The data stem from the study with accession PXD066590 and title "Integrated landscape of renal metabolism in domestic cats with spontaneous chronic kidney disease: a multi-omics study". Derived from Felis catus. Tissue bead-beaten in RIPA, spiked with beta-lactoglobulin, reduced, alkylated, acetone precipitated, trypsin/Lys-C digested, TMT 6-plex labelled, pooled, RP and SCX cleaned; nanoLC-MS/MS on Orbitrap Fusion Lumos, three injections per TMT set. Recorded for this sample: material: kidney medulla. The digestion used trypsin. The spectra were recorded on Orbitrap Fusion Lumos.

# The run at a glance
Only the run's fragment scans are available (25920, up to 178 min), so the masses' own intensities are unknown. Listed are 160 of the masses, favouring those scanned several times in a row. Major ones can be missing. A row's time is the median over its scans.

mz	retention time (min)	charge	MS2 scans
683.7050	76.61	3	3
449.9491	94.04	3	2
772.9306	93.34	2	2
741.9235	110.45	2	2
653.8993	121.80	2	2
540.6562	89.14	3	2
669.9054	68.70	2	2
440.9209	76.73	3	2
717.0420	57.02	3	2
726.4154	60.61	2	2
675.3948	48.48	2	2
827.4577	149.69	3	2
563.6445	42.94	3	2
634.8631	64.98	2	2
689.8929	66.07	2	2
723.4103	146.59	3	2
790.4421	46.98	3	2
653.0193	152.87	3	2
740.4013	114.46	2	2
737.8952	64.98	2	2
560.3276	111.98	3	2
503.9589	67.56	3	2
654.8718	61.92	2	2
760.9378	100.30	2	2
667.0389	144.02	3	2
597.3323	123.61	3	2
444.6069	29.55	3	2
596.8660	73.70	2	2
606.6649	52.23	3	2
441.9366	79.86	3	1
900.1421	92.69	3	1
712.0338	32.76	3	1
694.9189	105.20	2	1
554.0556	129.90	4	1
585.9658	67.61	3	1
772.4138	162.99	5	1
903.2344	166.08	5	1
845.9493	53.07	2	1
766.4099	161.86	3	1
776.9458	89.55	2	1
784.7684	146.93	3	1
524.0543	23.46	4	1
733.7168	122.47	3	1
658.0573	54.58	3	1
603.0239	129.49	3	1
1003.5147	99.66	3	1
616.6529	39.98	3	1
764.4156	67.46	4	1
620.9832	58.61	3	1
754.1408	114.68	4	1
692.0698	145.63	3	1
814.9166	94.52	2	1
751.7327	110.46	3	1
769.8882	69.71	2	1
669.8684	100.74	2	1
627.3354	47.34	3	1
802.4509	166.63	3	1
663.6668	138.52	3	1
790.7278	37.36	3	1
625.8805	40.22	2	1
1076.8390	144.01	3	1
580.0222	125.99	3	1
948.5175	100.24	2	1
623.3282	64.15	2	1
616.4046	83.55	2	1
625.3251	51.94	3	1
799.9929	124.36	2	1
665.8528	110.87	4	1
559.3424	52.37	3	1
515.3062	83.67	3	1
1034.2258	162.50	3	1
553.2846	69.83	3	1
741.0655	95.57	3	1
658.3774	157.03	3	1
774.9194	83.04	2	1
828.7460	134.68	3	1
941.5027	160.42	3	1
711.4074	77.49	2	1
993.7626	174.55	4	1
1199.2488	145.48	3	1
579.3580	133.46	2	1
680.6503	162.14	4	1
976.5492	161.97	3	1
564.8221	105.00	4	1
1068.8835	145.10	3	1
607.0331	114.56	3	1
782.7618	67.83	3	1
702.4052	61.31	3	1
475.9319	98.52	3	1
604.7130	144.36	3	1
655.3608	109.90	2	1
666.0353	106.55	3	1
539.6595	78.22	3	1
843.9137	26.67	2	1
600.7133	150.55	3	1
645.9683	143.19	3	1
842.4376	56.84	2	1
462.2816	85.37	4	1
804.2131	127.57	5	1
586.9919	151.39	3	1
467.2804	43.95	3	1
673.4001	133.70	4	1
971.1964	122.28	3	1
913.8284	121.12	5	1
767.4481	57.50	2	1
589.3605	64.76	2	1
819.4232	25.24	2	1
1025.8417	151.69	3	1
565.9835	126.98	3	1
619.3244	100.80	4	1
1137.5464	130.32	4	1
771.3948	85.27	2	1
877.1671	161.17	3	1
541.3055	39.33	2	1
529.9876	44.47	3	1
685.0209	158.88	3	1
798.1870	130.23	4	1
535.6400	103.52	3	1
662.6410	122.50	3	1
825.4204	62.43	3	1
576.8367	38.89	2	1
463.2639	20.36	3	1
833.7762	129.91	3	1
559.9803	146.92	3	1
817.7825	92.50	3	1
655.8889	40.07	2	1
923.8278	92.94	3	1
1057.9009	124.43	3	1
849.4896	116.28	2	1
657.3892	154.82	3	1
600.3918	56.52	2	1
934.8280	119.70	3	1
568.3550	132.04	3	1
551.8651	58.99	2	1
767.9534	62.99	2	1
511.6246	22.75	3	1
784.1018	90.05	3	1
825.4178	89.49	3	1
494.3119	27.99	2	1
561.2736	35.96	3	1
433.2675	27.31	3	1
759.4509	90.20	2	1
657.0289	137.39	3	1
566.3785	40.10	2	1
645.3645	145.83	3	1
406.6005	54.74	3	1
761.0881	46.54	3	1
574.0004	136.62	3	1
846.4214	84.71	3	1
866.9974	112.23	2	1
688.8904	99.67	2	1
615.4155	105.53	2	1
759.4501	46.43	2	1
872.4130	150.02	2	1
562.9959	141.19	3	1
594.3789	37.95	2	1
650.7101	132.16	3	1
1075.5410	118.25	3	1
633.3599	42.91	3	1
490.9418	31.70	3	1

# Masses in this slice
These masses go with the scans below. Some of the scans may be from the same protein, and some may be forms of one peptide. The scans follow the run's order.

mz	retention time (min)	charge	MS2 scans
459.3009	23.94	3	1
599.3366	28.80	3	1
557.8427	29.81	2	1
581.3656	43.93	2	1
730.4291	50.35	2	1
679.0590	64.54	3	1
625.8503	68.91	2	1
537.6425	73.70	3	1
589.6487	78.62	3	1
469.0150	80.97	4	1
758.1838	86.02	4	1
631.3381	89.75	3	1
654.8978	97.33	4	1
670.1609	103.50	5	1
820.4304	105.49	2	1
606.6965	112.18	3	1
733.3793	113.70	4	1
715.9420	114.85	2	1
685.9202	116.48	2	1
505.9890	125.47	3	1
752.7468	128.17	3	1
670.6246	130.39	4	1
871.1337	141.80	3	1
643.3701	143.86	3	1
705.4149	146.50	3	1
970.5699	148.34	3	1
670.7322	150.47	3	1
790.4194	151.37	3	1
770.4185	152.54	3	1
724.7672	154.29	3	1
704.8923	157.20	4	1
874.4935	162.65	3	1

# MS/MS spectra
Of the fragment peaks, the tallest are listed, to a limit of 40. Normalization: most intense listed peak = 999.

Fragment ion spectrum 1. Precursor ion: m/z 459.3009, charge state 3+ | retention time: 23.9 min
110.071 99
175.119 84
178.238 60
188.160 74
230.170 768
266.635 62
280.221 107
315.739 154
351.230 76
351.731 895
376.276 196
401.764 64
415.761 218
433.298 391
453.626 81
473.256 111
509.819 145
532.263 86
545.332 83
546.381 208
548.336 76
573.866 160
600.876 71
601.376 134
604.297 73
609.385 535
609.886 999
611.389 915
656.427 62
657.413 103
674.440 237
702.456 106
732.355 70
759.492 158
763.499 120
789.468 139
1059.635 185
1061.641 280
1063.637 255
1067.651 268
Candidates, best first:
- [+229.1629]-K[+229.1629]DGAAVK[+229.1629] 0.98
Protein: Serpin domain-containing protein (SERPINI2, A0ABI7WT10)
Identified fragments: 230.170 -> tag ion, 351.731 -> b2++, 376.276 -> y1, 415.761 -> b4++, 453.626 -> parent-NH3+++, 546.381 -> y3, 657.413 -> y5-NH3, 674.440 -> y5, 702.456 -> b2, 789.468 -> y6

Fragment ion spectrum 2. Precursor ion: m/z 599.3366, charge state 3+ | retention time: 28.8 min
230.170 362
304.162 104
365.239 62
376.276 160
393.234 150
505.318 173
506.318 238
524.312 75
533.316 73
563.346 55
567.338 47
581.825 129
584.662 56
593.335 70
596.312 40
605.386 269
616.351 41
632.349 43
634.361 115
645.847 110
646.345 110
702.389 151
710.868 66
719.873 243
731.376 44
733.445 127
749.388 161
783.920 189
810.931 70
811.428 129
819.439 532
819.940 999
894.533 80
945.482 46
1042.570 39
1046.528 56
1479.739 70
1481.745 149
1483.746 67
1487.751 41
Candidates, best first:
- [+229.1629]-YLVQTGRDEEK[+229.1629] 0.99
Protein: Iron-responsive element-binding protein 1 (ACO1, A0ABI7X6T6)
Identified fragments: 230.170 -> tag ion, 365.239 -> a1, 376.276 -> y1, 393.234 -> b1, 505.318 -> y2, 506.318 -> b2, 524.312 -> b7++, 581.825 -> b8++, 593.335 -> parent-H2O+++, 596.312 -> y8++, 605.386 -> b3, 616.351 -> y3-H2O, 634.361 -> y3, 645.847 -> y9++, 646.345 -> b9++, 702.389 -> y10++, 710.868 -> b10++, 731.376 -> y4-H2O, 733.445 -> b4, 749.388 -> y4, 945.482 -> y6-NH3, 1046.528 -> y7-NH3

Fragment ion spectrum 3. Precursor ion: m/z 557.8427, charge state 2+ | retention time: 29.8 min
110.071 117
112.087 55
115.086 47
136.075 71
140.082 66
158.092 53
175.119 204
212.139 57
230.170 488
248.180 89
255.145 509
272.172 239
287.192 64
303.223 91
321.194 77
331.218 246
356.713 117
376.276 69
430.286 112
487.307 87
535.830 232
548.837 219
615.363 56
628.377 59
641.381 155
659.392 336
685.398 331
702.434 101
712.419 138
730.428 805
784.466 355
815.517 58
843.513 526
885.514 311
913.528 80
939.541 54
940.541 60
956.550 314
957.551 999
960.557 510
Candidates, best first:
- [+229.1629]-TVGATALPR 0.99
Protein: T-complex protein 1 subunit theta (CCT8, A0ABI7Y1X6)
Identified fragments: 112.087 -> imm(R-NH3), 158.092 -> y1-NH3, 175.119 -> y1, 230.170 -> tag ion, 255.145 -> y2-NH3, 272.172 -> y2, 303.223 -> a1, 331.218 -> b1, 430.286 -> b2, 487.307 -> b3, 548.837 -> parent-H2O++, 628.377 -> y6, 641.381 -> b5-H2O, 659.392 -> b5, 685.398 -> y7, 702.434 -> a6, 712.419 -> b6-H2O, 730.428 -> b6, 784.466 -> y8, 815.517 -> a7, 843.513 -> b7

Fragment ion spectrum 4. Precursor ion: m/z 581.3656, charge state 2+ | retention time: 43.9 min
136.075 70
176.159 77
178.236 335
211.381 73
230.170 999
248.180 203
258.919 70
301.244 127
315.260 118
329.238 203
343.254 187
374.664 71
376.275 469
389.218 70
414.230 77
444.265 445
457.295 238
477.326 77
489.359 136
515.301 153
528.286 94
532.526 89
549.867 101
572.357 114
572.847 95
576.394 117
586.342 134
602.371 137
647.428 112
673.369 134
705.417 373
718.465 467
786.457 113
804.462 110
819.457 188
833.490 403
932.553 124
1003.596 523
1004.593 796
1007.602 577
Candidates, best first:
- [+229.1629]-VDAASLK[+229.1629] 0.99
Protein: Decorin (DCN, A0ABI7XAI6)
Identified fragments: 230.170 -> tag ion, 301.244 -> a1, 329.238 -> b1, 376.275 -> y1, 444.265 -> b2, 489.359 -> y2, 515.301 -> b3, 572.357 -> parent-H2O++, 572.847 -> parent-NH3++, 576.394 -> y3, 586.342 -> b4, 647.428 -> y4, 673.369 -> b5, 718.465 -> y5, 786.457 -> b6, 833.490 -> y6

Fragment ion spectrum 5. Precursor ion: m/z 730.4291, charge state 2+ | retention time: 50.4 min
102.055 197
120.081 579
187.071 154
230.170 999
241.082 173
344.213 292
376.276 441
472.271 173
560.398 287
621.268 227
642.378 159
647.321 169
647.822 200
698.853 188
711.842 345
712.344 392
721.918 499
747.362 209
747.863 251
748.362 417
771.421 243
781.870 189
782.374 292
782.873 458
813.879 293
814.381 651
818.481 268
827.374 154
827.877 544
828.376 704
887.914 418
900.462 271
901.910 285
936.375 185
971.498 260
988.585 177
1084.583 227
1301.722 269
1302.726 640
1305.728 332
Candidates, best first:
- [+229.1629]-AVENQEALK[+229.1629] 0.95
Protein: Tubulin alpha chain (A0ABI7ZIK5)
Identified fragments: 102.055 -> imm(E), 230.170 -> tag ion, 376.276 -> y1, 560.398 -> y3, 721.918 -> parent-NH3++, 771.421 -> b5, 900.462 -> b6, 971.498 -> b7, 1084.583 -> b8

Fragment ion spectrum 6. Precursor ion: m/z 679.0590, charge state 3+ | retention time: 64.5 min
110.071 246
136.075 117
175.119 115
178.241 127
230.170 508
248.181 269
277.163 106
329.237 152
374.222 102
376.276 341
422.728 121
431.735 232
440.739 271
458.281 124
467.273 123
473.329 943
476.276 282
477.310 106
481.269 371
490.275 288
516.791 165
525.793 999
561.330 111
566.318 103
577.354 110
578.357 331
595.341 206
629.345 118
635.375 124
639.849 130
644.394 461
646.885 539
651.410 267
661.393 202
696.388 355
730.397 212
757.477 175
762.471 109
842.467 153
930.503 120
Candidates, best first:
- [+229.1629]-EVHTPSVAVELGNPK[+229.1629] 0.98
Protein: von Willebrand factor A domain containing 5A (VWA5A, A0ABI7Z450)
Identified fragments: 110.071 -> imm(H), 230.170 -> tag ion, 376.276 -> y1, 431.735 -> b6-H2O++, 440.739 -> b6++, 458.281 -> b2, 473.329 -> y2, 481.269 -> b7-H2O++, 490.275 -> b7++, 516.791 -> b8-H2O++, 525.793 -> b8++, 566.318 -> b9-H2O++, 595.341 -> b3, 639.849 -> b10++, 644.394 -> y4, 661.393 -> y11-H2O++, 696.388 -> b4, 757.477 -> y5

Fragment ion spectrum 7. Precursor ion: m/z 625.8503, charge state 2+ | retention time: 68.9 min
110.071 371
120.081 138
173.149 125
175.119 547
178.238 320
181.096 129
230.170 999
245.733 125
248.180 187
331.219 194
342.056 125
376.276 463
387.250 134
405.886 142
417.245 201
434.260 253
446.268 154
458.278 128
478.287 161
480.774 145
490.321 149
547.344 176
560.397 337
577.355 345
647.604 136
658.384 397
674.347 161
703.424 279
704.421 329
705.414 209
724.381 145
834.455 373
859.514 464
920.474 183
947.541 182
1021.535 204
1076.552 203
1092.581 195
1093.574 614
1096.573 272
Candidates, best first:
- [+229.1629]-TFVQELER 0.99
Protein: Myosin XVIIIA (MYO18A, A0ABI8AKE7)
Identified fragments: 120.081 -> imm(F), 175.119 -> y1, 230.170 -> tag ion, 331.219 -> b1, 417.245 -> y3, 478.287 -> b2, 577.355 -> b3, 674.347 -> y5, 705.414 -> b4, 834.455 -> b5, 920.474 -> y7, 947.541 -> b6

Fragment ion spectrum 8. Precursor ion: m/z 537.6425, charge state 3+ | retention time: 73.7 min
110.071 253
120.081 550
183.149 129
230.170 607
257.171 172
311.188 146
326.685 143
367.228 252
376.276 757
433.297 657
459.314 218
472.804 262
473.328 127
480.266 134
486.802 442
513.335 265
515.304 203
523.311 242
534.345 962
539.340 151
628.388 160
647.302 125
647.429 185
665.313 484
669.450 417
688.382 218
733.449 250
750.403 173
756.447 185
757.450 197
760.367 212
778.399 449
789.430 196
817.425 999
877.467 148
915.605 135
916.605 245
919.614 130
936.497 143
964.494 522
Candidates, best first:
- [+229.1629]-VGGGTSEFITGK[+229.1629] 0.99
Protein: von Willebrand factor A domain containing 5A (VWA5A, A0ABI7Z450)
Identified fragments: 120.081 -> imm(F), 230.170 -> tag ion, 376.276 -> y1, 433.297 -> y2, 534.345 -> y3, 647.429 -> y4, 688.382 -> b6, 789.430 -> a7, 817.425 -> b7, 936.497 -> a8, 964.494 -> b8

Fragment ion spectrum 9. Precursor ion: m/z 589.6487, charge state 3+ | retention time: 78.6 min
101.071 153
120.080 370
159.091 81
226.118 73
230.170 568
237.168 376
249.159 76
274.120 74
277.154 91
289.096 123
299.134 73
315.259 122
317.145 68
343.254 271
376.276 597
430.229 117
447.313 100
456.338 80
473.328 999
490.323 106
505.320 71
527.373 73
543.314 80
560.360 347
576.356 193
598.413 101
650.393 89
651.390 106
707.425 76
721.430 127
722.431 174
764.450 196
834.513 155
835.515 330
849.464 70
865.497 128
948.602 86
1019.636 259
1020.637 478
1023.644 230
Candidates, best first:
- TSQLLC[+57.0215]QATGFSPK[+229.1629] 0.99
Protein: Ig-like domain-containing protein (A0ABI7Y275)
Identified fragments: 101.071 -> imm(Q), 120.080 -> imm(F), 230.170 -> tag ion, 237.168 -> y2++, 274.120 -> int(LC[+57.0215]), 289.096 -> int(C[+57.0215]Q), 299.134 -> b3-H2O, 317.145 -> b3, 376.276 -> y1, 430.229 -> b4, 473.328 -> y2, 543.314 -> b5, 560.360 -> y3, 707.425 -> y4, 764.450 -> y5, 865.497 -> y6

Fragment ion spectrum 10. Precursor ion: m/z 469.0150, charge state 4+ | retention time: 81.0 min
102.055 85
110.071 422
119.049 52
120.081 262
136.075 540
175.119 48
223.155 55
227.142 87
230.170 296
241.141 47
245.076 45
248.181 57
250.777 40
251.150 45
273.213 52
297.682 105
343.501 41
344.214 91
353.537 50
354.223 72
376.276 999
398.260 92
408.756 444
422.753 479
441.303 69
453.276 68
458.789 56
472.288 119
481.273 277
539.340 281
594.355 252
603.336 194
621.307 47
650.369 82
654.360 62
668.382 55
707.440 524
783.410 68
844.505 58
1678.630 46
Candidates, best first:
- [+229.1629]-NHLLHVFDEYK[+229.1629] 0.99
Protein: Annexin (ANXA5, A0ABI7ZFW7)
Identified fragments: 102.055 -> imm(E), 110.071 -> imm(H), 120.081 -> imm(F), 136.075 -> imm(Y), 223.155 -> int(HL-CO), 230.170 -> tag ion, 241.141 -> b2++, 245.076 -> int(DE), 251.150 -> int(HL), 297.682 -> b3++, 344.214 -> b1, 354.223 -> b4++, 376.276 -> y1, 422.753 -> b5++, 453.276 -> a2, 472.288 -> b6++, 481.273 -> b2, 539.340 -> y2, 594.355 -> b3, 603.336 -> b8++, 650.369 -> y3-H2O, 668.382 -> y3, 707.440 -> b4, 783.410 -> y4, 844.505 -> b5

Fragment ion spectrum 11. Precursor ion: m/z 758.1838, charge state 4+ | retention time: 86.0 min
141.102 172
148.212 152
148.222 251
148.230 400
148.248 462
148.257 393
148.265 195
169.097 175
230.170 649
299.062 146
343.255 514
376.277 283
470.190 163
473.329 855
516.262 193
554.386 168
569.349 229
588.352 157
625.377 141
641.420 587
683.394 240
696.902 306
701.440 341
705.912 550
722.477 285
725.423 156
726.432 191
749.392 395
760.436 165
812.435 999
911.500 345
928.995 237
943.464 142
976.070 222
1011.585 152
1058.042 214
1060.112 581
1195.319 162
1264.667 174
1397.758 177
Candidates, best first:
- [+229.1629]-IPENEVPAPVK[+229.1629]PGPDTTSTPAPK[+229.1629] 0.99
Protein: Intersectin 1 (ITSN1, A0ABI7YSG7)
Identified fragments: 141.102 -> int(PA-CO), 169.097 -> int(PA), 230.170 -> tag ion, 343.255 -> b1, 376.277 -> y1, 470.190 -> int(PENE), 473.329 -> y2, 554.386 -> int(PVK[+229.1629]), 569.349 -> b3, 641.420 -> y4, 683.394 -> b4, 722.477 -> int(PAPVK[+229.1629]), 812.435 -> b5, 911.500 -> b6, 976.070 -> y15++, 1011.585 -> y16++, 1060.112 -> y17++, 1397.758 -> y12

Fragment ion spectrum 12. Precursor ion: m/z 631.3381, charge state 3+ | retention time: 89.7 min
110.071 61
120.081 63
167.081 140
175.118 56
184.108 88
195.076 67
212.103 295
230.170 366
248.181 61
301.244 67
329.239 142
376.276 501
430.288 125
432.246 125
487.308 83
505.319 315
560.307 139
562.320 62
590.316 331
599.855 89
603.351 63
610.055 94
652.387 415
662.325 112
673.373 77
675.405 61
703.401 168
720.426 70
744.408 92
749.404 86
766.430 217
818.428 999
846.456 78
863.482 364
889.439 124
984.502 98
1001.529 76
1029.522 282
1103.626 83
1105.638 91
Candidates, best first:
- [+229.1629]-VTC[+57.0215]IDPNPNFEK[+229.1629] 0.99
Protein: Methyltransferase type 11 domain-containing protein (METTL7A, A0ABI8ADC6)
Identified fragments: 120.081 -> imm(F), 184.108 -> int(PN-CO), 212.103 -> int(PN), 230.170 -> tag ion, 301.244 -> a1, 329.239 -> b1, 376.276 -> y1, 430.288 -> b2, 432.246 -> y5++, 487.308 -> y2-H2O, 505.319 -> y2, 562.320 -> a3, 590.316 -> b3, 652.387 -> y3, 675.405 -> a4, 703.401 -> b4, 749.404 -> y4-NH3, 766.430 -> y4, 818.428 -> b5, 846.456 -> y5-NH3, 863.482 -> y5, 1001.529 -> a7, 1029.522 -> b7

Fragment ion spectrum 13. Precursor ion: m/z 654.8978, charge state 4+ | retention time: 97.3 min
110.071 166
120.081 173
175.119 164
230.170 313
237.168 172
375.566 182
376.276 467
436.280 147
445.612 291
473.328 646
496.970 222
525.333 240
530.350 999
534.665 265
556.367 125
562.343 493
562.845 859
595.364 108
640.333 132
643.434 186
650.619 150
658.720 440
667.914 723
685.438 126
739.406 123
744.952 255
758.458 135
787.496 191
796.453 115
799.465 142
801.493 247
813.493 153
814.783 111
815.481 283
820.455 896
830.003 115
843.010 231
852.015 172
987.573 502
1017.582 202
Candidates, best first:
- [+229.1629]-ELGTHK[+229.1629]PLPGITVGDIGPK[+229.1629] 0.99
Protein: Acyl-coenzyme A oxidase (ACOX1, A0ABI8AGI4)
Identified fragments: 110.071 -> imm(H), 230.170 -> tag ion, 237.168 -> y2++, 375.566 -> b6+++, 376.276 -> y1, 445.612 -> b8+++, 473.328 -> y2, 496.970 -> b10+++, 530.350 -> y3, 534.665 -> b11+++, 562.845 -> b6++, 643.434 -> y4, 658.720 -> b15+++, 667.914 -> b8++, 744.952 -> b10++, 758.458 -> y5, 801.493 -> b11++, 815.481 -> y6, 843.010 -> b12-H2O++, 852.015 -> b12++, 987.573 -> b15++

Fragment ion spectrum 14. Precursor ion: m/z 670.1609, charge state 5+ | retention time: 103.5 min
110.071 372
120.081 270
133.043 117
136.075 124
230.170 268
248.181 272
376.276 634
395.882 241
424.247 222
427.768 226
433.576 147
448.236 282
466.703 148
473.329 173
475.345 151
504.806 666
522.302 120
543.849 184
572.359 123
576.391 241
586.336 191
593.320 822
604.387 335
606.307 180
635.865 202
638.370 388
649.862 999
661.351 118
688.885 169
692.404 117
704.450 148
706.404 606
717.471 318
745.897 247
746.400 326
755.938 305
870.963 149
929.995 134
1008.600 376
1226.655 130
Candidates, best first:
- [+229.1629]-TQPLQHHNLLVC[+57.0215]SVN[+0.9840]GFYPGHIEVK[+229.1629] 0.90
Protein: MHC class II antigen beta chain (Feca-DRB, C6ZK77)
Identified fragments: 110.071 -> imm(H), 120.081 -> imm(F), 133.043 -> imm(C(cam)), 136.075 -> imm(Y), 230.170 -> tag ion, 376.276 -> y1, 395.882 -> b8+++, 427.768 -> y5++, 433.576 -> b9+++, 475.345 -> y2, 504.806 -> y7++, 586.336 -> y8++, 593.320 -> b8++, 604.387 -> y3, 649.862 -> b9++, 706.404 -> b10++, 717.471 -> y4, 745.897 -> y11++, 746.400 -> y11++ iso1, 755.938 -> b11++, 870.963 -> b13-NH3++, 1008.600 -> y7

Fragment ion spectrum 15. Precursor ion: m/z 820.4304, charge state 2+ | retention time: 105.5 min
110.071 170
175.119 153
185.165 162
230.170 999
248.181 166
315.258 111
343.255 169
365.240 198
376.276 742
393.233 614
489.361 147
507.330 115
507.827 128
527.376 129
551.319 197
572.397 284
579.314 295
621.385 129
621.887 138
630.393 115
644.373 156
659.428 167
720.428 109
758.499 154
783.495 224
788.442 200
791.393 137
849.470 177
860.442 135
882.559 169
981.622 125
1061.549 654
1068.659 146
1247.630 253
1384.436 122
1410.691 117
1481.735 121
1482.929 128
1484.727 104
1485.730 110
Candidates, best first:
- [+229.1629]-YWPDEC[+57.0215]ALK[+229.1629] 0.99
Protein: Tyrosine-protein phosphatase non-receptor type (PTPN11, A0ABI7YC72)
Identified fragments: 230.170 -> tag ion, 365.240 -> a1, 376.276 -> y1, 393.233 -> b1, 489.361 -> y2, 551.319 -> a2, 579.314 -> b2, 720.428 -> y4, 791.393 -> b4, 849.470 -> y5, 1061.549 -> y7, 1247.630 -> y8

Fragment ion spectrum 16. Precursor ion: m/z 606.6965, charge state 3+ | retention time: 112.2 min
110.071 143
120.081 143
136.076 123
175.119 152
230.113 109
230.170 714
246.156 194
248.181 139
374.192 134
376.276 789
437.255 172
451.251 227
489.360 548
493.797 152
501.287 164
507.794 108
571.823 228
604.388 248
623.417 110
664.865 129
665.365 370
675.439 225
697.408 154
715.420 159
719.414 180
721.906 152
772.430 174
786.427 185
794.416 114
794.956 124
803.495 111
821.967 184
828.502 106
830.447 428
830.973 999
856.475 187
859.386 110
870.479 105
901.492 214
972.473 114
Candidates, best first:
- [+229.1629]-TTIGRDLIDDLK[+229.1629] 0.99
Protein: Annexin (ANXA5, A0ABI7ZFW7)
Identified fragments: 230.170 -> tag ion, 376.276 -> y1, 437.255 -> b6++, 489.360 -> y2, 493.797 -> b7++, 604.388 -> y3, 665.365 -> b10++, 719.414 -> y4, 721.906 -> b11++, 856.475 -> b6-NH3

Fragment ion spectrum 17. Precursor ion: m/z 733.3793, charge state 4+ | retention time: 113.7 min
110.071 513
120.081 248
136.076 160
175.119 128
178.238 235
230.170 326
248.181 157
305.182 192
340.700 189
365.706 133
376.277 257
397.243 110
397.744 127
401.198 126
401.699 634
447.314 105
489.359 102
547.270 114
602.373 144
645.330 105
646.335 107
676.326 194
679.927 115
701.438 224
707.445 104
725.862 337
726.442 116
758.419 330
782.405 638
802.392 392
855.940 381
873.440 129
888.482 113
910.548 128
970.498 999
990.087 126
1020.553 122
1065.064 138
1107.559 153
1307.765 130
Candidates, best first:
- [+229.1629]-GRDEDPGPNPSVLFLHPDLGVGGAER 0.90
Protein: Alpha-1,3/1,6-mannosyltransferase ALG2 (ALG2, A0ABI7X5D8)
Identified fragments: 110.071 -> imm(H), 120.081 -> imm(F), 175.119 -> y1, 230.170 -> tag ion, 397.243 -> int(PSVL), 401.699 -> b5++, 645.330 -> y7, 676.326 -> b11++, 725.862 -> b12++, 758.419 -> y8, 782.405 -> b13++, 802.392 -> b5, 855.940 -> b14++, 873.440 -> y9, 970.498 -> y10, 1065.064 -> y21++, 1107.559 -> y11

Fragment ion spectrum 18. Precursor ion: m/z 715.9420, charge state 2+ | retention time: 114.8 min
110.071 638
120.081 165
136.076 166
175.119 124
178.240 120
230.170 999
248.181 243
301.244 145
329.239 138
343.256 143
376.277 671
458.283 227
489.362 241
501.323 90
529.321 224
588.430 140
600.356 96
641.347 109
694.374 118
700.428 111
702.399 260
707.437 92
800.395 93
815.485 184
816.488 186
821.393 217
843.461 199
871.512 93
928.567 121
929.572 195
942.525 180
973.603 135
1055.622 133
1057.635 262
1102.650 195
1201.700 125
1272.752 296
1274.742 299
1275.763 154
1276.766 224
Candidates, best first:
- [+229.1629]-VEAWQVLK[+229.1629] 0.99
Protein: Extracellular calcium-sensing receptor (CASR, A0ABI7YY68)
Identified fragments: 230.170 -> tag ion, 301.244 -> a1, 329.239 -> b1, 376.277 -> y1, 458.283 -> b2, 489.362 -> y2, 501.323 -> a3, 529.321 -> b3, 588.430 -> y3, 707.437 -> parent-NH3++, 843.461 -> b5, 942.525 -> b6, 973.603 -> y6, 1102.650 -> y7

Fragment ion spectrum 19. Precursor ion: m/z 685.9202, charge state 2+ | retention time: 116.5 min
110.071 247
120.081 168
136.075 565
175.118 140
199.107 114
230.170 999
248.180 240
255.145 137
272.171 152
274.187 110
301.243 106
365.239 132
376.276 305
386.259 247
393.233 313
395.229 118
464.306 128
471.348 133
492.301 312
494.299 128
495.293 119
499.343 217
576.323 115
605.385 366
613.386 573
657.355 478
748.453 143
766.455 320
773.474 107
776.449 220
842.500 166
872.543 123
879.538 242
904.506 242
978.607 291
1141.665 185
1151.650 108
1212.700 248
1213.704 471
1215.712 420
Candidates, best first:
- [+229.1629]-YVLPAVLNPR 0.99
Protein: von Willebrand factor A domain containing 5A (VWA5A, A0ABI7Z450)
Identified fragments: 136.075 -> imm(Y), 175.118 -> y1, 230.170 -> tag ion, 255.145 -> y2-NH3, 272.171 -> y2, 365.239 -> a1, 393.233 -> b1, 464.306 -> a2, 492.301 -> b2, 495.293 -> int(PAVLN), 605.385 -> b3, 766.455 -> y7, 773.474 -> b5, 872.543 -> b6, 879.538 -> y8, 978.607 -> y9

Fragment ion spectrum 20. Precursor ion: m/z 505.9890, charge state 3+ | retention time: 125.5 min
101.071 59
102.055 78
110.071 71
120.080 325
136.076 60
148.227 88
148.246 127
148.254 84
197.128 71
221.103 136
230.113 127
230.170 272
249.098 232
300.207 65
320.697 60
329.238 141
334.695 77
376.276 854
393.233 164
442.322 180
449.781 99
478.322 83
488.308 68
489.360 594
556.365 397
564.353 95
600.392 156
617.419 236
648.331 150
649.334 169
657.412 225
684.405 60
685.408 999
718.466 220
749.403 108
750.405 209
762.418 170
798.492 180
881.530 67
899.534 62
Candidates, best first:
- [+229.1629]-VLNELTQLK[+229.1629] 0.99
Protein: Retinoic acid induced 14 (RAI14, A0ABI7Y6W0)
Identified fragments: 101.071 -> imm(Q), 102.055 -> imm(E), 230.113 -> int(TQ), 230.170 -> tag ion, 329.238 -> b1, 376.276 -> y1, 442.322 -> b2, 489.360 -> y2, 556.365 -> b3, 600.392 -> y3-NH3, 617.419 -> y3, 657.412 -> a4, 685.408 -> b4, 718.466 -> y4, 798.492 -> b5, 881.530 -> b6-H2O, 899.534 -> b6

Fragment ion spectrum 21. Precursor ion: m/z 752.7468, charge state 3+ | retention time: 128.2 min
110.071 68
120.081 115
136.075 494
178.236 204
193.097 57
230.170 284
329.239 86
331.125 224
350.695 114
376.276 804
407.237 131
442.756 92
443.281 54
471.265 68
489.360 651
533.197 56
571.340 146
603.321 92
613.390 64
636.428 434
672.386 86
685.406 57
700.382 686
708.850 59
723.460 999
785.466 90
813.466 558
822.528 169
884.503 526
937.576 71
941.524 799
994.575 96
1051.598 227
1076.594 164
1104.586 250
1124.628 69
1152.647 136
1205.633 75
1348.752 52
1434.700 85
Candidates, best first:
- [+229.1629]-VNQELAGYTGGDVSFIK[+229.1629] 0.99
Protein: POTRA domain-containing protein (SAMM50, A0ABI7YF38)
Identified fragments: 120.081 -> imm(F), 136.075 -> imm(Y), 230.170 -> tag ion, 329.239 -> b1, 331.125 -> int(TGGD), 376.276 -> y1, 443.281 -> b2, 489.360 -> y2, 571.340 -> b3, 636.428 -> y3, 672.386 -> a4, 700.382 -> b4, 723.460 -> y4, 785.466 -> a5, 813.466 -> b5, 822.528 -> y5, 884.503 -> b6, 941.524 -> b7, 994.575 -> y7, 1051.598 -> y8, 1076.594 -> a8, 1104.586 -> b8, 1152.647 -> y9, 1205.633 -> b9, 1434.700 -> b12

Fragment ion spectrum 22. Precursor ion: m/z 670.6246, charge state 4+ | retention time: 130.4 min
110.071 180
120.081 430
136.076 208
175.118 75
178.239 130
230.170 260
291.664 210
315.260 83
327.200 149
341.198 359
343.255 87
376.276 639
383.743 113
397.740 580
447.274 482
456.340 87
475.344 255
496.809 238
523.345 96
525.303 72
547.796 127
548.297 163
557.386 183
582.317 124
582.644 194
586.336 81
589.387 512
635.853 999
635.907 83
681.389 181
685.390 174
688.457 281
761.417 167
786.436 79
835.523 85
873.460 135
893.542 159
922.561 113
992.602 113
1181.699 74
Candidates, best first:
- [+229.1629]-GTHGVIVVYDVTSAESFVNVK[+229.1629] 0.99
Protein: RAB35, member RAS oncogene family (RAB35, A0ABI7ZWB6)
Identified fragments: 110.071 -> imm(H), 120.081 -> imm(F), 136.076 -> imm(Y), 230.170 -> tag ion, 291.664 -> b4++, 341.198 -> b5++, 376.276 -> y1, 397.740 -> b6++, 447.274 -> b7++, 475.344 -> y2, 496.809 -> b8++, 525.303 -> b3, 582.317 -> b4, 589.387 -> y3, 635.853 -> b10++, 681.389 -> b5, 685.390 -> b11++, 688.457 -> y4, 835.523 -> y5, 893.542 -> b7, 922.561 -> y6, 992.602 -> b8

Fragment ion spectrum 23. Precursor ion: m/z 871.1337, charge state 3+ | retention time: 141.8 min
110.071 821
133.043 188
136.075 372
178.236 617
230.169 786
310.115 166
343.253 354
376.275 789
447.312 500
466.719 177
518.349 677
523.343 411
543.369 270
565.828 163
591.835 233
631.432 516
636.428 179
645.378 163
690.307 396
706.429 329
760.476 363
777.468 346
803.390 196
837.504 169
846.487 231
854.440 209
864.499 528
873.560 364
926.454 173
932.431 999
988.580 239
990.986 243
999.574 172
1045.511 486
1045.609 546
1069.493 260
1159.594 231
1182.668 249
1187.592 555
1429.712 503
Candidates, best first:
- [+229.1629]-LLSYASYC[+57.0215]IEHGDLELAAK[+229.1629] 0.99
Protein: MICOS complex subunit MIC60 (IMMT, A0ABI7VZU1)
Identified fragments: 110.071 -> imm(H), 133.043 -> imm(C(cam)), 136.075 -> imm(Y), 230.169 -> tag ion, 310.115 -> int(HGD), 343.253 -> b1, 376.275 -> y1, 447.312 -> y2, 518.349 -> y3, 543.369 -> b3, 591.835 -> y9++, 631.432 -> y4, 706.429 -> b4, 760.476 -> y5, 777.468 -> b5, 803.390 -> b12-H2O++, 846.487 -> b6-H2O, 864.499 -> b6, 873.560 -> y6, 926.454 -> b14++, 988.580 -> y7, 990.986 -> b15++, 1045.609 -> y8, 1159.594 -> a8, 1182.668 -> y9, 1187.592 -> b8, 1429.712 -> b10

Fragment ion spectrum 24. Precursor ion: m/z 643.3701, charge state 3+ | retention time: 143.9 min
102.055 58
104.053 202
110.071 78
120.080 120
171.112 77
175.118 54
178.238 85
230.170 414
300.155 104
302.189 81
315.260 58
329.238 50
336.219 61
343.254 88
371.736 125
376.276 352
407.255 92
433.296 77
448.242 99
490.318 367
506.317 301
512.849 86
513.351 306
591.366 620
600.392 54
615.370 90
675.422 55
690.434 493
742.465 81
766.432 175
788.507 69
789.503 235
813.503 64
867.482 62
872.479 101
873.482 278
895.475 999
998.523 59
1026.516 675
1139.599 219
Candidates, best first:
- [+229.1629]-IYPYEMLVVTNK[+229.1629] 0.99
Protein: HP domain-containing protein (DMTN, A0ABI7Z725)
Identified fragments: 102.055 -> imm(E), 104.053 -> imm(M), 230.170 -> tag ion, 315.260 -> a1, 343.254 -> b1, 376.276 -> y1, 490.318 -> y2, 506.317 -> b2, 591.366 -> y3, 690.434 -> y4, 766.432 -> b4, 789.503 -> y5, 867.482 -> a5, 895.475 -> b5, 998.523 -> a6, 1026.516 -> b6, 1139.599 -> b7

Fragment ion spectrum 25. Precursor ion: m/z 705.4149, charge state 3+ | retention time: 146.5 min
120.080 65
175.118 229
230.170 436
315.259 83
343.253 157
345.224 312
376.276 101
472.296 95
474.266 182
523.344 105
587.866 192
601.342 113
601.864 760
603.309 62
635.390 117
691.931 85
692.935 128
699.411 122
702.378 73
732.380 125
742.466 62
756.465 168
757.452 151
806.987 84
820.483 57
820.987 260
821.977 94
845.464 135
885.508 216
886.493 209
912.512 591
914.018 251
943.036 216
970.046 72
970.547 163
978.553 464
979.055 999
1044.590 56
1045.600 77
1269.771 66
Candidates, best first:
- [+229.1629]-LEEMLK[+229.1629]PLVEEGLR 0.99
Protein: Delta-aminolevulinic acid dehydratase (ALAD, A0ABI7XYL0)
Identified fragments: 175.118 -> y1, 230.170 -> tag ion, 315.259 -> a1, 343.253 -> b1, 345.224 -> y3, 472.296 -> b2, 474.266 -> y4, 601.342 -> b3, 601.864 -> b6++, 603.309 -> y5, 635.390 -> y9++, 691.931 -> y10++, 699.411 -> parent-H2O+++, 702.378 -> y6, 732.380 -> b4, 756.465 -> b9++, 757.452 -> y11++, 820.987 -> b10++, 821.977 -> y12++, 845.464 -> b5, 885.508 -> b11++, 886.493 -> y13++, 912.512 -> y8, 914.018 -> b12++, 1269.771 -> y9

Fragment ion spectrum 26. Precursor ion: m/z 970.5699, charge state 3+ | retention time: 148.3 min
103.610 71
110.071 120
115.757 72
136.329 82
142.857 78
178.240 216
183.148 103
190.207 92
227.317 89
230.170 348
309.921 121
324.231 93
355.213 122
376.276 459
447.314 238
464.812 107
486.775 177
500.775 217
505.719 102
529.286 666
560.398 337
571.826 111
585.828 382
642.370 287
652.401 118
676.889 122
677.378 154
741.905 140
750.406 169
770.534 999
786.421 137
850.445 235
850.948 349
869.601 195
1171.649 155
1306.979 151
Candidates, best first:
- [+229.1629]-ATHLGAGYGLLSEAELQVVPIIAK[+229.1629] as its M+1 isotope 0.99
Protein: Thyroid hormone receptor interactor 10 (TRIP10, A0ABI8ASS8)
Identified fragments: 110.071 -> imm(H), 230.170 -> tag ion, 324.231 -> int(PII), 355.213 -> b5++, 376.276 -> y1, 447.314 -> y2, 500.775 -> b8++, 529.286 -> b9++, 560.398 -> y3, 585.828 -> b10++, 642.370 -> b11++, 652.401 -> b4, 750.406 -> b13++, 770.534 -> y5, 850.445 -> b15++, 850.948 -> b15++ iso1, 869.601 -> y6

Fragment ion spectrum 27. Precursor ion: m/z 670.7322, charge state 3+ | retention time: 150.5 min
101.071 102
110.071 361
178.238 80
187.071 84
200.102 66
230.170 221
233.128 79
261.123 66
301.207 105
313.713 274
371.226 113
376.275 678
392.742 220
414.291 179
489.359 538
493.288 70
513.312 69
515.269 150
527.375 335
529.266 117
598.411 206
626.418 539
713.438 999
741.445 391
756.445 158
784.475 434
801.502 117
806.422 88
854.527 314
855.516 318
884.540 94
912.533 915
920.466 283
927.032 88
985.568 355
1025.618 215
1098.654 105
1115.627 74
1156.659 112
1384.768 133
Candidates, best first:
- [+229.1629]-ALLADAQIMLDHLK[+229.1629] 0.99
Protein: Myosin XVIIIA (MYO18A, A0ABI8AKE7)
Identified fragments: 101.071 -> imm(Q), 110.071 -> imm(H), 187.071 -> int(AD), 200.102 -> int(AQ), 230.170 -> tag ion, 301.207 -> b1, 313.713 -> y3++, 371.226 -> y4++, 376.275 -> y1, 414.291 -> b2, 489.359 -> y2, 493.288 -> y6++, 527.375 -> b3, 598.411 -> b4, 626.418 -> y3, 713.438 -> b5, 741.445 -> y4, 784.475 -> b6, 854.527 -> y5, 884.540 -> a7, 912.533 -> b7, 985.568 -> y6, 1025.618 -> b8, 1098.654 -> y7, 1156.659 -> b9, 1384.768 -> b11

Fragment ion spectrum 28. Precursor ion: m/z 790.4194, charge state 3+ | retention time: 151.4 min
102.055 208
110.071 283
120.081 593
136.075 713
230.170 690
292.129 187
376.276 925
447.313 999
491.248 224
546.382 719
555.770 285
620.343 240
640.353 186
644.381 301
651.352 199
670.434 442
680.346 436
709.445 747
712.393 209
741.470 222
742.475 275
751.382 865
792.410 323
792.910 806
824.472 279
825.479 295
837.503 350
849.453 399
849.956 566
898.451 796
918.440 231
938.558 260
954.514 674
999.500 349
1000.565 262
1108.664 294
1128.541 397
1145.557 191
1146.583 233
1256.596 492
Candidates, best first:
- [+229.1629]-FSSEAFTEQLYQYVAK[+229.1629] 0.99
Protein: Alpha-1,3/1,6-mannosyltransferase ALG2 (ALG2, A0ABI7X5D8)
Identified fragments: 102.055 -> imm(E), 120.081 -> imm(F), 136.075 -> imm(Y), 230.170 -> tag ion, 292.129 -> int(YQ), 376.276 -> y1, 447.313 -> y2, 546.382 -> y3, 680.346 -> b4, 709.445 -> y4, 751.382 -> b5, 837.503 -> y5, 898.451 -> b6, 999.500 -> b7, 1000.565 -> y6, 1128.541 -> b8, 1256.596 -> b9
Likely co-fragmented peptide: [+229.1629]-VVIEAC[+57.0215]DELGIILAHTNLR (3+, m/z 789.11): 640.353 -> y5, 670.434 -> b4, 741.470 -> b5, 824.472 -> y7

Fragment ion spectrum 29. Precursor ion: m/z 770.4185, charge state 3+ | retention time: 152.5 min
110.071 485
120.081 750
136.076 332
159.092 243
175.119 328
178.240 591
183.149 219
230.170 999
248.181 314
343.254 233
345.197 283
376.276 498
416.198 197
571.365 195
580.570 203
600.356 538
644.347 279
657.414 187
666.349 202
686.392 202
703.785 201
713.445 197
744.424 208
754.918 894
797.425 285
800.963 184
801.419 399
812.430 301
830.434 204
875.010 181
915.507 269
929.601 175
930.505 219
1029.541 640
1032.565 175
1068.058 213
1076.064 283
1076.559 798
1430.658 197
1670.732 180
Candidates, best first:
- [+229.1629]-DLIDDLK[+229.1629]SELSGNFER 0.90
Protein: Annexin (ANXA5, A0ABI7ZFW7)
Identified fragments: 120.081 -> imm(F), 175.119 -> y1, 230.170 -> tag ion, 345.197 -> b1, 571.365 -> b3, 686.392 -> b4, 744.424 -> b9++, 754.918 -> y11++, 800.963 -> b10++, 801.419 -> b5, 812.430 -> y12++, 1068.058 -> b15++

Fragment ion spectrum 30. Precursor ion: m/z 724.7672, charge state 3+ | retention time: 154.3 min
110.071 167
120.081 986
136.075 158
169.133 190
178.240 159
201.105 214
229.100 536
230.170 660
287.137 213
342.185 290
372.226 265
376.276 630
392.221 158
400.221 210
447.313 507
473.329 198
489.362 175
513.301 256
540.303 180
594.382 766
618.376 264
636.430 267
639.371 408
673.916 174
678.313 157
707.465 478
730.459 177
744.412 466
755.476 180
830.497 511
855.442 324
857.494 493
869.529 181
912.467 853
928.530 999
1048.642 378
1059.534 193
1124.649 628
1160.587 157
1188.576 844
Candidates, best first:
- [+229.1629]-LQESGLAPVPMIIFAK[+229.1629] 0.99
Protein: Uroporphyrinogen decarboxylase (UROD, A0ABI7ZV93)
Identified fragments: 120.081 -> imm(F), 201.105 -> int(PM-CO), 229.100 -> int(PM), 230.170 -> tag ion, 342.185 -> int(PMI), 376.276 -> y1, 447.313 -> y2, 594.382 -> y3, 707.465 -> y4, 744.412 -> b5, 857.494 -> b6, 928.530 -> b7, 1048.642 -> y7, 1124.649 -> b9

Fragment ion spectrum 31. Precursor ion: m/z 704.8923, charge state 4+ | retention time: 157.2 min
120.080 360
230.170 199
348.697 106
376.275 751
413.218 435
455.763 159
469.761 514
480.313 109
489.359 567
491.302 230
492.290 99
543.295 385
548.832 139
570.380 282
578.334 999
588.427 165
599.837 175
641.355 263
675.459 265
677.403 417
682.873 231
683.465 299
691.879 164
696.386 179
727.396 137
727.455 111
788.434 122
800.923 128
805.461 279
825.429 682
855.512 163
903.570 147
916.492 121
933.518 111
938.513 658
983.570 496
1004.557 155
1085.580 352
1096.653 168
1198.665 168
Candidates, best first:
- [+229.1629]-HITDEIFLTTAEVIAQQVSDK[+229.1629] 0.99
Protein: Malic enzyme (ME1, A0ABI7X4M8)
Identified fragments: 120.080 -> imm(F), 230.170 -> tag ion, 348.697 -> b4++, 376.275 -> y1, 413.218 -> b5++, 469.761 -> b6++, 480.313 -> b2, 491.302 -> y2, 543.295 -> b7++, 578.334 -> y3, 599.837 -> b8++, 641.355 -> b9-H2O++, 677.403 -> y4, 691.879 -> b10-H2O++, 696.386 -> b4, 727.396 -> b11-H2O++, 788.434 -> y5-NH3, 800.923 -> b12++, 805.461 -> y5, 825.429 -> b5, 916.492 -> y6-NH3, 933.518 -> y6, 938.513 -> b6, 1004.557 -> y7, 1085.580 -> b7, 1198.665 -> b8

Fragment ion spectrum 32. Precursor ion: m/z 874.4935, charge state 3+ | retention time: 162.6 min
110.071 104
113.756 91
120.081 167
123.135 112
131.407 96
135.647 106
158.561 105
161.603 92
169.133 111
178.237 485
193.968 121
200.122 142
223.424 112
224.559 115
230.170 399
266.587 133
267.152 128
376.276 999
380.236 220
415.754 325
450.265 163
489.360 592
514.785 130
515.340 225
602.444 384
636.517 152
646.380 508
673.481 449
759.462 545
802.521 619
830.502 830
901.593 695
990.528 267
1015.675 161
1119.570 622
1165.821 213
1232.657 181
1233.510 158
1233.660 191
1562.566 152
Candidates, best first:
- [+229.1629]-TALMLAC[+57.0215]EISSSNIVEALIK[+229.1629] 0.99
Protein: Retinoic acid induced 14 (RAI14, A0ABI7Y6W0)
Identified fragments: 230.170 -> tag ion, 376.276 -> y1, 489.360 -> y2, 515.340 -> b3, 602.444 -> y3, 646.380 -> b4, 673.481 -> y4, 759.462 -> b5, 802.521 -> y5, 830.502 -> b6, 901.593 -> y6, 990.528 -> b7, 1119.570 -> b8, 1232.657 -> b9, 1233.660 -> b9 iso1

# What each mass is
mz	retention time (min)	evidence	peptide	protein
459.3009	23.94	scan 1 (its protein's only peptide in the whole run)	[+229.1629]-K[+229.1629]DGAAVK[+229.1629]	SERPINI2 (rests on one peptide)
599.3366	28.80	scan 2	[+229.1629]-YLVQTGRDEEK[+229.1629]	ACO1
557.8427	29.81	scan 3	[+229.1629]-TVGATALPR	CCT8
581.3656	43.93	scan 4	[+229.1629]-VDAASLK[+229.1629]	DCN
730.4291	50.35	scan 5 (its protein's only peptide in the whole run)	[+229.1629]-AVENQEALK[+229.1629]	Tubulin alpha chain (A0ABI7ZIK5) (rests on one peptide)
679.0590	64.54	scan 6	[+229.1629]-EVHTPSVAVELGNPK[+229.1629]	VWA5A
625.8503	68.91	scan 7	[+229.1629]-TFVQELER	MYO18A
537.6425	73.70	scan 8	[+229.1629]-VGGGTSEFITGK[+229.1629]	VWA5A
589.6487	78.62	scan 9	TSQLLC[+57.0215]QATGFSPK[+229.1629]	Ig-like domain-containing protein (A0ABI7Y275)
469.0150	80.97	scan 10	[+229.1629]-NHLLHVFDEYK[+229.1629]	ANXA5
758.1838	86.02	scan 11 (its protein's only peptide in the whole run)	[+229.1629]-IPENEVPAPVK[+229.1629]PGPDTTSTPAPK[+229.1629]	ITSN1 (rests on one peptide)
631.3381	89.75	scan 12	[+229.1629]-VTC[+57.0215]IDPNPNFEK[+229.1629]	METTL7A
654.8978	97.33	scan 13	[+229.1629]-ELGTHK[+229.1629]PLPGITVGDIGPK[+229.1629]	ACOX1
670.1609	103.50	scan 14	[+229.1629]-TQPLQHHNLLVC[+57.0215]SVN[+0.9840]GFYPGHIEVK[+229.1629]	Feca-DRB
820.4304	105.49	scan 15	[+229.1629]-YWPDEC[+57.0215]ALK[+229.1629]	PTPN11
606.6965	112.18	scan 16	[+229.1629]-TTIGRDLIDDLK[+229.1629]	ANXA5
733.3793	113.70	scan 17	[+229.1629]-GRDEDPGPNPSVLFLHPDLGVGGAER	ALG2
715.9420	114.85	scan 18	[+229.1629]-VEAWQVLK[+229.1629]	CASR
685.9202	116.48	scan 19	[+229.1629]-YVLPAVLNPR	VWA5A
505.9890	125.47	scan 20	[+229.1629]-VLNELTQLK[+229.1629]	RAI14
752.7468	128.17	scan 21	[+229.1629]-VNQELAGYTGGDVSFIK[+229.1629]	SAMM50
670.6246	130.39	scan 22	[+229.1629]-GTHGVIVVYDVTSAESFVNVK[+229.1629]	RAB35
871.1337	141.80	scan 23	[+229.1629]-LLSYASYC[+57.0215]IEHGDLELAAK[+229.1629]	IMMT
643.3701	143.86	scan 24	[+229.1629]-IYPYEMLVVTNK[+229.1629]	DMTN
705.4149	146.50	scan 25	[+229.1629]-LEEMLK[+229.1629]PLVEEGLR	ALAD
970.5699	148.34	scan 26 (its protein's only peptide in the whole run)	[+229.1629]-ATHLGAGYGLLSEAELQVVPIIAK[+229.1629] as its M+1 isotope	TRIP10 (rests on one peptide)
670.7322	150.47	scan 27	[+229.1629]-ALLADAQIMLDHLK[+229.1629]	MYO18A
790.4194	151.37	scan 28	[+229.1629]-FSSEAFTEQLYQYVAK[+229.1629]	ALG2
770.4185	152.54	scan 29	[+229.1629]-DLIDDLK[+229.1629]SELSGNFER	ANXA5
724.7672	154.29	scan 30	[+229.1629]-LQESGLAPVPMIIFAK[+229.1629]	UROD
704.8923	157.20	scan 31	[+229.1629]-HITDEIFLTTAEVIAQQVSDK[+229.1629]	ME1
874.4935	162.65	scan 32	[+229.1629]-TALMLAC[+57.0215]EISSSNIVEALIK[+229.1629]	RAI14

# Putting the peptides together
- Scans 6, 8 and 19: 3 peptides of von Willebrand factor A domain containing 5A (VWA5A, A0ABI7Z450). These scans cover residues 143-152, 236-250 and 436-447 of its 790 residues.
- Scans 7 and 27: 2 peptides of Myosin XVIIIA (MYO18A, A0ABI8AKE7). These scans cover residues 885-892 and 1721-1734 of its 2097 residues.
- Scans 10, 16 and 29: 3 peptides of Annexin (ANXA5, A0ABI7ZFW7). These scans cover residues 79-99 and 224-234 of its 340 residues.
- Scans 17 and 28: 2 peptides of Alpha-1,3/1,6-mannosyltransferase ALG2 (ALG2, A0ABI7X5D8). These scans cover residues 92-117 and 484-499 of its 502 residues.
- Scans 20 and 32: 2 peptides of Retinoic acid induced 14 (RAI14, A0ABI7Y6W0). These scans cover residues 193-212 and 715-723 of its 986 residues.